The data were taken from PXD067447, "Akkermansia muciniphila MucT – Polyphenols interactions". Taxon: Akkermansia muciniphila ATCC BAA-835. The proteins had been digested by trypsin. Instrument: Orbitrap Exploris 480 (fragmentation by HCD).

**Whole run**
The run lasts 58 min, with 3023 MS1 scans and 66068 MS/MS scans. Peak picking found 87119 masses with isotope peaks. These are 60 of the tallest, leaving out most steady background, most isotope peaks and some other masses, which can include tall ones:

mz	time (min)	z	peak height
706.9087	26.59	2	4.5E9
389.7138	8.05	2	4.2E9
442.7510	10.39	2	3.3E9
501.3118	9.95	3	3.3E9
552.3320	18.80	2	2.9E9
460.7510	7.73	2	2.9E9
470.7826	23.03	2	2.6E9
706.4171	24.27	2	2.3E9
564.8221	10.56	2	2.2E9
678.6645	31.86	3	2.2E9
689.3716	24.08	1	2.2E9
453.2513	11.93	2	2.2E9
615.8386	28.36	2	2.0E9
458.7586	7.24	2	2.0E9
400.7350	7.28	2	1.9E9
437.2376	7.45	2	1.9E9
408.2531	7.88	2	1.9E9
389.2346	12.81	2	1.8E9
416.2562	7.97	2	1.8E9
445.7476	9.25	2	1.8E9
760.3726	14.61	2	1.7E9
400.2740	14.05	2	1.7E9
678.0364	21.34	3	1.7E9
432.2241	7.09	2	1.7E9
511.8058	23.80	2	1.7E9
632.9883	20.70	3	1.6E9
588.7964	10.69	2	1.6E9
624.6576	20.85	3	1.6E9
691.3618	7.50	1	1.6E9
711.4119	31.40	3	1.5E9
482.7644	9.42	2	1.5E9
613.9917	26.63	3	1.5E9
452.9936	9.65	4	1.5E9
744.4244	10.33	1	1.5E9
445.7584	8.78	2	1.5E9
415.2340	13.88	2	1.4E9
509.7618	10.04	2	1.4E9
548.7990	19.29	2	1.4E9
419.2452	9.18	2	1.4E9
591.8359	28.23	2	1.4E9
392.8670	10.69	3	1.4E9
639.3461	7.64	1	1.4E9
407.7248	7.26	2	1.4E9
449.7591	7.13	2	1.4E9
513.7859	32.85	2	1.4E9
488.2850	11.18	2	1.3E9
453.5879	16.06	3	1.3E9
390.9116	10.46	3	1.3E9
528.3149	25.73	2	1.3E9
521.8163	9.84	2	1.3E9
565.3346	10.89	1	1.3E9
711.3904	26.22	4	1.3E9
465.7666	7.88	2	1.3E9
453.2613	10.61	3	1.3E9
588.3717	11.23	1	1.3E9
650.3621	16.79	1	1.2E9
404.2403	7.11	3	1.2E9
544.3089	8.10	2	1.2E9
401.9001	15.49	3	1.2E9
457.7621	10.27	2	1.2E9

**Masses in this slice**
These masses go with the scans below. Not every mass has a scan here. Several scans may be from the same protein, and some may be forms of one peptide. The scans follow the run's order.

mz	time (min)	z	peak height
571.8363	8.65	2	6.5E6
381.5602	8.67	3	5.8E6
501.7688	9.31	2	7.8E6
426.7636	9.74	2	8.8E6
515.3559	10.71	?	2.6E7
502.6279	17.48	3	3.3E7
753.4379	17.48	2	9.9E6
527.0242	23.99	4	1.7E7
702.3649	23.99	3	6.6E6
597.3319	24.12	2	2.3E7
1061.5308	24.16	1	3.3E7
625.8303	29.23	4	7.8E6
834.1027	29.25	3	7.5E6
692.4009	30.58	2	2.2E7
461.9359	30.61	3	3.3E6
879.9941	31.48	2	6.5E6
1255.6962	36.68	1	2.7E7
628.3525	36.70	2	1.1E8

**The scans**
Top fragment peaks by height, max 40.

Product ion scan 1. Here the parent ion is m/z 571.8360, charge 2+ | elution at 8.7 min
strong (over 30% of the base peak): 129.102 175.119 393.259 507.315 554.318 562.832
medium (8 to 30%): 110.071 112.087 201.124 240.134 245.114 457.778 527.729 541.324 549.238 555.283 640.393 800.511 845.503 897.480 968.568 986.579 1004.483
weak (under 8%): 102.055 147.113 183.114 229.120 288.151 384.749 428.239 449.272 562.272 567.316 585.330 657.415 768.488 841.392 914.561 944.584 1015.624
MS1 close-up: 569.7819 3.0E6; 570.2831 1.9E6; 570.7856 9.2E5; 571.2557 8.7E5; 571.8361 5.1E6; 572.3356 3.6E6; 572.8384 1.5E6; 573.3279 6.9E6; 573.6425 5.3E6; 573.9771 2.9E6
Ranked matches: {"EVEKVLNRR": 0.99}
Protein: GreA/GreB family elongation factor (Amuc_0531, B2UNZ9)
Interpreted peaks:
mz,ion
175.119,y1
657.415,y5
393.259,y6++
914.561,y7
457.778,y7++
507.315,y8++
229.120,b2
585.330,b5
968.568,b8
428.239,y3-NH3
541.324,y4-NH3
640.393,y5-NH3
768.488,y6-NH3
384.749,y6-NH3++
449.272,y7-NH3++
567.316,b5-H2O
102.055,a1
201.124,a2
562.832,p-H2O++
112.087,imm(R-NH3)

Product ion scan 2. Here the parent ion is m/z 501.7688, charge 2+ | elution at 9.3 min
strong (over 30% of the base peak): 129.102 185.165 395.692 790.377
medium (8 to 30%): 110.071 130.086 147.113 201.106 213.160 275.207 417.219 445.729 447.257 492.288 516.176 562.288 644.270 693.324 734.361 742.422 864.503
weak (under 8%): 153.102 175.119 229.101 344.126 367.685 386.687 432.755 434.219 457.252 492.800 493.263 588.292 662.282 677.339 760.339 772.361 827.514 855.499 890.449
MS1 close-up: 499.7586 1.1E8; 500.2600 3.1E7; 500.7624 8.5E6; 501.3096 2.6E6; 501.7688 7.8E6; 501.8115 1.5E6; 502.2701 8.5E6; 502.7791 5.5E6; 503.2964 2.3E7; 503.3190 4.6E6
Ranked matches: {"IVPMDGDKK": 0.99}
Protein: GreA/GreB family elongation factor (Amuc_0531, B2UNZ9)
Interpreted peaks:
mz,ion
147.113,y1
275.207,y2
447.257,y4
562.288,y5
693.324,y6
790.377,y7
395.692,y7++
213.160,b2
129.102,y1-H2O
130.086,y1-NH3
772.361,y7-H2O
386.687,y7-H2O++
185.165,a2
201.106,int PM-CO
229.101,int PM
344.126,int PMD
516.176,int PMDGD
644.270,int PMDGDK

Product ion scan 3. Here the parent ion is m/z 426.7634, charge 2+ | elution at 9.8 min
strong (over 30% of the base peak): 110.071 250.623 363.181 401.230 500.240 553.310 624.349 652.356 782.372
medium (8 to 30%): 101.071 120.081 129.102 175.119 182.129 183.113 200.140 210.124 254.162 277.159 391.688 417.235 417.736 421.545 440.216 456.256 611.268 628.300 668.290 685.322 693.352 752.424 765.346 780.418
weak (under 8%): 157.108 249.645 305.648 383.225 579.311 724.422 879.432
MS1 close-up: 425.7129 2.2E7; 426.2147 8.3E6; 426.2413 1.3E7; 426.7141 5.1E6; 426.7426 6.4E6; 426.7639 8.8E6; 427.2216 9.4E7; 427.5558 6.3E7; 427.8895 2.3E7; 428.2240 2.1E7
Ranked matches: {"KVYTITK": 0.60}
Protein: GreA/GreB family elongation factor (Amuc_0531, B2UNZ9), if the peptide is right
Interpreted peaks:
mz,ion
724.422,y6
129.102,y1-H2O
Probably mixed in: RPFPPGQHGMR, charge 3, m/z 427.22; its peaks: y1 175.119, b2 254.162, y3 363.181, b3 401.230, y4 500.240, y5 628.300, b6 652.356, y6 685.322, b7 780.418, y7 782.372

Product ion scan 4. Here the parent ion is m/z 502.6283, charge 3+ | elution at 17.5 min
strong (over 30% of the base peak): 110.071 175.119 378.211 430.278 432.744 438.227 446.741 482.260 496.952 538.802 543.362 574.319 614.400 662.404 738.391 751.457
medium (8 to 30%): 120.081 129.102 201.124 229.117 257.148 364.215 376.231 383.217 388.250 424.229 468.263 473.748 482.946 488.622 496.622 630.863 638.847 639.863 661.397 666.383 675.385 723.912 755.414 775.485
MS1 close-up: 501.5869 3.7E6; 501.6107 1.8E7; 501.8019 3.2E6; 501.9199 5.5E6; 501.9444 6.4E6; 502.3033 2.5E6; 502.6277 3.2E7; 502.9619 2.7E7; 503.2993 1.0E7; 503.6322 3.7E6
Ranked matches: {"RRAELEHALALAR": 0.99}
Protein: GreA/GreB family elongation factor (Amuc_0531, B2UNZ9)
Interpreted peaks:
mz,ion
175.119,y1
430.278,y4
543.362,y5
614.400,y6
751.457,y7
376.231,y7++
675.385,y12++
257.148,b4++
755.414,b6
378.211,b6++
446.741,b7++
482.260,b8++
538.802,b9++
574.319,b10++
630.863,b11++
666.383,b12++
738.391,b6-NH3
438.227,b7-NH3++
473.748,b8-NH3++
496.622,p-H2O+++
496.952,p-NH3+++
110.071,imm(H)

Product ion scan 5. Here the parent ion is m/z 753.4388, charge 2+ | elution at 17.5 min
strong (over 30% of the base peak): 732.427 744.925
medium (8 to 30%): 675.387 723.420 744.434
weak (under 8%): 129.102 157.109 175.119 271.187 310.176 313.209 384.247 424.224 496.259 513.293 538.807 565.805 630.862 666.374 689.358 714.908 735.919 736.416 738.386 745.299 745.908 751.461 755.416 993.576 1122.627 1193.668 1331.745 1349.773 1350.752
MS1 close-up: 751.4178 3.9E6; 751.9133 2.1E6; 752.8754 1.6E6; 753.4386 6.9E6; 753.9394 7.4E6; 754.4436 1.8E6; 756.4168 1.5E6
Same neutral mass as scan 4, at another charge and at about the same time. The peaks in common include that scan's b6, b9++, b11++, b12++, y1, y7 and y12++.
Ranked matches: {"RRAELEHALALAR": 0.99}
Protein: GreA/GreB family elongation factor (Amuc_0531, B2UNZ9)
Interpreted peaks:
mz,ion
175.119,y1
751.461,y7
993.576,y9
1122.627,y10
1193.668,y11
1349.773,y12
675.387,y12++
313.209,b2
384.247,b3
513.293,b4
755.416,b6
538.807,b9++
630.862,b11++
1331.745,b12
666.374,b12++
157.109,y1-H2O
496.259,b4-NH3
738.386,b6-NH3
565.805,b10-NH3++
744.434,p-H2O++
744.925,p-NH3++

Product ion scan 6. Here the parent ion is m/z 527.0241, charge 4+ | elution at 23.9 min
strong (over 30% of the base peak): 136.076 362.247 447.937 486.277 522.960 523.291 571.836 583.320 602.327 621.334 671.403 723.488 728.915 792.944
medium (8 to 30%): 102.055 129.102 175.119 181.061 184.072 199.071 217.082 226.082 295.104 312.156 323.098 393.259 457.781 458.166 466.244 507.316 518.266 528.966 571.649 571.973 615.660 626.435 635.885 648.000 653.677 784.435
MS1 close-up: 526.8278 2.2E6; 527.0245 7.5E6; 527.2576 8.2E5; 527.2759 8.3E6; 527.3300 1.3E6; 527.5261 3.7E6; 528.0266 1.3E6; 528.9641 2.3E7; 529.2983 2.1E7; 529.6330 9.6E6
Relative to scan 1, this peptide measures about 962.41 Da heavier. Recurring here: that scan's y1, y6++, y7++ and y8++.
Ranked matches: {"ENGGYQDAKEVEKVLNRR": 0.99}
Protein: GreA/GreB family elongation factor (Amuc_0531, B2UNZ9)
Interpreted peaks:
mz,ion
175.119,y1
393.259,y6++
457.781,y7++
507.316,y8++
571.836,y9++
635.885,y10++
671.403,y11++
447.937,y11+++
728.915,y12++
486.277,y12+++
792.944,y13++
528.966,y13+++
583.320,y14+++
602.327,y15+++
621.334,y16+++
784.435,y13-NH3++
226.082,b2-H2O
102.055,a1
136.076,imm(Y)

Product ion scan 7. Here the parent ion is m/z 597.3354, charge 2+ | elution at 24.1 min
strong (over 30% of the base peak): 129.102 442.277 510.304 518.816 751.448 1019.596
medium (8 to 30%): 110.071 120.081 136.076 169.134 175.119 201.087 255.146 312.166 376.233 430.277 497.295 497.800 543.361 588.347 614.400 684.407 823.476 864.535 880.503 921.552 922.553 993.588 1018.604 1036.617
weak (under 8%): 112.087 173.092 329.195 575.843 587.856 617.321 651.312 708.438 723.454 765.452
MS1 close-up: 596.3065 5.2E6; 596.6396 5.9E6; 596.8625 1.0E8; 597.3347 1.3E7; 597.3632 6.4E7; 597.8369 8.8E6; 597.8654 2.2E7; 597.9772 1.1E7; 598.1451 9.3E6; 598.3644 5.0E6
Against scan 5, the neutral mass is about 312.21 Da lighter. Shared peaks include scan 5's y1, y7 and y9. Moved by the same mass: that scan's b4 to 201.087 (b2 here).
Ranked matches: {"AELEHALALAR": 0.99}
Protein: GreA/GreB family elongation factor (Amuc_0531, B2UNZ9)
Interpreted peaks:
mz,ion
175.119,y1
430.277,y4
543.361,y5
614.400,y6
751.448,y7
376.233,y7++
880.503,y8
993.588,y9
497.295,y9++
201.087,b2
651.312,b6
173.092,a2
110.071,imm(H)
112.087,imm(R-NH3)

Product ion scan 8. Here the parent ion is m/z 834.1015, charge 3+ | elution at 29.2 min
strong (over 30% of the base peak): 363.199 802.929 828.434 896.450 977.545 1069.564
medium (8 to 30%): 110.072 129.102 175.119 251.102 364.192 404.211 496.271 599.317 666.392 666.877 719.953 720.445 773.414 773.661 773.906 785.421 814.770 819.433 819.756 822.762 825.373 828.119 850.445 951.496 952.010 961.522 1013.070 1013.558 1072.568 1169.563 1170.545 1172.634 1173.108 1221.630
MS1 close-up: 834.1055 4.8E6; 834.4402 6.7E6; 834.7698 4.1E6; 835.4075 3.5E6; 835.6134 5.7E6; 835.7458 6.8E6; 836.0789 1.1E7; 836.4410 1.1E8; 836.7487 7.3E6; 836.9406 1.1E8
Ranked matches: {"RAELEHALALARGTDFAVTDTSR": 0.90}
Protein: GreA/GreB family elongation factor (Amuc_0531, B2UNZ9)
Interpreted peaks:
mz,ion
175.119,y1
363.199,y3
896.450,y8
1169.563,y11
951.496,y18++
1072.568,y20++
599.317,b5
404.211,b7++
496.271,b9++
666.392,b12++
802.929,b15++
961.522,b18++
1069.564,b20++
828.434,p-NH3+++
110.072,imm(H)

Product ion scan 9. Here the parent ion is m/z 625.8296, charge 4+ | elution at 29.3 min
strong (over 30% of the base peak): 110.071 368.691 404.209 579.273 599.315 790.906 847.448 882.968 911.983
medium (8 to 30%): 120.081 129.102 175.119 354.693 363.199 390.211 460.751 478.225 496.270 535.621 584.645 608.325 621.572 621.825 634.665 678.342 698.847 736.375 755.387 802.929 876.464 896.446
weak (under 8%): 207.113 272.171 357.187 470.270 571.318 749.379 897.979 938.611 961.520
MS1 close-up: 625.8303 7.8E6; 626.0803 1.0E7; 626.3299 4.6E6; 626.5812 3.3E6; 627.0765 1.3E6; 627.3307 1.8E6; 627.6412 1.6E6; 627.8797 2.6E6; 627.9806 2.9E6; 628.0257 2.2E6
Same neutral mass as scan 8, in a different charge state and at about the same time. Shared peaks include that scan's b5, b7++, b9++, b15++, b18++, y1, y3 and y8.
Ranked matches: {"RAELEHALALARGTDFAVTDTSR": 0.99}
Protein: GreA/GreB family elongation factor (Amuc_0531, B2UNZ9)
Interpreted peaks:
mz,ion
175.119,y1
363.199,y3
478.225,y4
579.273,y5
678.342,y6
749.379,y7
896.446,y8
698.847,y13++
755.387,y14++
790.906,y15++
847.448,y16++
882.968,y17++
634.665,y18+++
357.187,b3
470.270,b4
599.315,b5
736.375,b6
368.691,b6++
404.209,b7++
460.751,b8++
496.270,b9++
802.929,b15++
535.621,b15+++
876.464,b16++
584.645,b16+++
911.983,b17++
608.325,b17+++
961.520,b18++
571.318,a5
621.572,p-NH3++++
110.071,imm(H)
120.081,imm(F)
621.825,p-NH3++++ isotope

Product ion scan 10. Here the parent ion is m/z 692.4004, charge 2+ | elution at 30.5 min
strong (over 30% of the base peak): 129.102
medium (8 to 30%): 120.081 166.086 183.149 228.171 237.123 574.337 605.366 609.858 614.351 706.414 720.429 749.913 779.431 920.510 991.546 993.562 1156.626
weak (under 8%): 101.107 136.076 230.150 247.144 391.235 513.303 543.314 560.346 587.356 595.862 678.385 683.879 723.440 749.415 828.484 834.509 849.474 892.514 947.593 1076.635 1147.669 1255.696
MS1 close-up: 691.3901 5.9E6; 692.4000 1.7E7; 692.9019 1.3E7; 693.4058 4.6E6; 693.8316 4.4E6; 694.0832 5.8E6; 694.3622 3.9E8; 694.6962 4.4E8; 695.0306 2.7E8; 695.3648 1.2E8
Ranked matches: {"KVYTITKIEAAF": 0.99}
Protein: GreA/GreB family elongation factor (Amuc_0531, B2UNZ9)
Interpreted peaks:
mz,ion
166.086,y1
237.123,y2
678.385,y6
779.431,y7
892.514,y8
993.562,y9
1156.626,y10
1255.696,y11
228.171,b2
391.235,b3
605.366,b5
706.414,b6
834.509,b7
947.593,b8
1076.635,b9
1147.669,b10
574.337,b10++
609.858,b11++
587.356,b5-H2O
101.107,a1
683.879,p-NH3++
230.150,int TK
120.081,imm(F)
136.076,imm(Y)

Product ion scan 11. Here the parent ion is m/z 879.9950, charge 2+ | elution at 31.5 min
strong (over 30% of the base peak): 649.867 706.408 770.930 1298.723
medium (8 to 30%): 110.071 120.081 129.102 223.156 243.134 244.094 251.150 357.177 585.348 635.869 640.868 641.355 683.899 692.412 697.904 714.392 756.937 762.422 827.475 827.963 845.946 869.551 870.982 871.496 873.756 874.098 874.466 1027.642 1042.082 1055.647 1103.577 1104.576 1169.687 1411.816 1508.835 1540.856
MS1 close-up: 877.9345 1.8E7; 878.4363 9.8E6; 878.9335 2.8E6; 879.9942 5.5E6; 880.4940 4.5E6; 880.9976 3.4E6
Ranked matches: {"HIVSYLSQVGKELTGK": 0.60}
Protein: GreA/GreB family elongation factor (Amuc_0531, B2UNZ9), if the peptide is right
Interpreted peaks:
mz,ion
1508.835,y14
251.150,b2
129.102,y1-H2O
223.156,a2
870.982,p-H2O++
110.071,imm(H)

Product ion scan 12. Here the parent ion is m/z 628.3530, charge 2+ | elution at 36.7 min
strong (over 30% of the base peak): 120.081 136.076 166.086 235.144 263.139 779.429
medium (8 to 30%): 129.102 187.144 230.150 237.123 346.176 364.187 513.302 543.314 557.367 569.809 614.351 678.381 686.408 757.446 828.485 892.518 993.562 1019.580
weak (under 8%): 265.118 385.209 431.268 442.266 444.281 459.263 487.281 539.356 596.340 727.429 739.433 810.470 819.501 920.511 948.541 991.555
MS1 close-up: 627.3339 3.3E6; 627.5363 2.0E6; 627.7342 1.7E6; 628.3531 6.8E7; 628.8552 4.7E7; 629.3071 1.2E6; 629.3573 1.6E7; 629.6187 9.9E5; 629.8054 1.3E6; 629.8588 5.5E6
Compared with scan 10, the neutral mass is about 128.09 Da lighter. Recurring here: that scan's y1, y2, y6, y7, y8 and y9. Shifted by that mass: scan 10's b3 to 263.139 (b2 here), b8 to 819.501 (b7 here), b9 to 948.541 (b8 here), b10 to 1019.580 (b9 here).
Ranked matches: {"VYTITKIEAAF": 0.99}
Protein: GreA/GreB family elongation factor (Amuc_0531, B2UNZ9)
Interpreted peaks:
mz,ion
166.086,y1
237.123,y2
678.381,y6
779.429,y7
892.518,y8
993.562,y9
263.139,b2
364.187,b3
819.501,b7
948.541,b8
1019.580,b9
569.809,y10-H2O++
346.176,b3-H2O
459.263,b4-H2O
235.144,a2
230.150,int TK
265.118,int YT
385.209,int IEAA
442.266,int KIEA
444.281,int TITK
120.081,imm(F)
136.076,imm(Y)

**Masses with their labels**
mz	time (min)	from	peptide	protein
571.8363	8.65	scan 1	EVEKVLNRR	GreA/GreB family elongation factor (B2UNZ9)
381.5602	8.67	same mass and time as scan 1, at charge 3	EVEKVLNRR	GreA/GreB family elongation factor (B2UNZ9)
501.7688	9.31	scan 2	IVPMDGDKK	GreA/GreB family elongation factor (B2UNZ9)
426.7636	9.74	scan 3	KVYTITK (uncertain)	GreA/GreB family elongation factor (B2UNZ9), if the peptide is right
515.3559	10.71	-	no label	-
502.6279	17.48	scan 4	RRAELEHALALAR	GreA/GreB family elongation factor (B2UNZ9)
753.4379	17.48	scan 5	RRAELEHALALAR	GreA/GreB family elongation factor (B2UNZ9)
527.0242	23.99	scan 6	ENGGYQDAKEVEKVLNRR	GreA/GreB family elongation factor (B2UNZ9)
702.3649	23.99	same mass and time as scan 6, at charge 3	ENGGYQDAKEVEKVLNRR	GreA/GreB family elongation factor (B2UNZ9)
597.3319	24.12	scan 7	AELEHALALAR	GreA/GreB family elongation factor (B2UNZ9)
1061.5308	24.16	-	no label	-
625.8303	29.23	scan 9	RAELEHALALARGTDFAVTDTSR	GreA/GreB family elongation factor (B2UNZ9)
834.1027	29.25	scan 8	RAELEHALALARGTDFAVTDTSR	GreA/GreB family elongation factor (B2UNZ9)
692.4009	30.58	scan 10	KVYTITKIEAAF	GreA/GreB family elongation factor (B2UNZ9)
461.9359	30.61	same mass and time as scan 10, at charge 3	KVYTITKIEAAF	GreA/GreB family elongation factor (B2UNZ9)
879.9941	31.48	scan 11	HIVSYLSQVGKELTGK (uncertain)	GreA/GreB family elongation factor (B2UNZ9), if the peptide is right
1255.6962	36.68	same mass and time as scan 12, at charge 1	VYTITKIEAAF	GreA/GreB family elongation factor (B2UNZ9)
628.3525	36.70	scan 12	VYTITKIEAAF	GreA/GreB family elongation factor (B2UNZ9)

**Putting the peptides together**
- Scans 1, 2, 4, 5, 6, 7, 8, 9, 10 and 12: 8 peptides of GreA/GreB family elongation factor (Amuc_0531, B2UNZ9). These scans cover residues 499-539 and 595-615 of its 615 residues. Scans 3 and 11 may belong here too.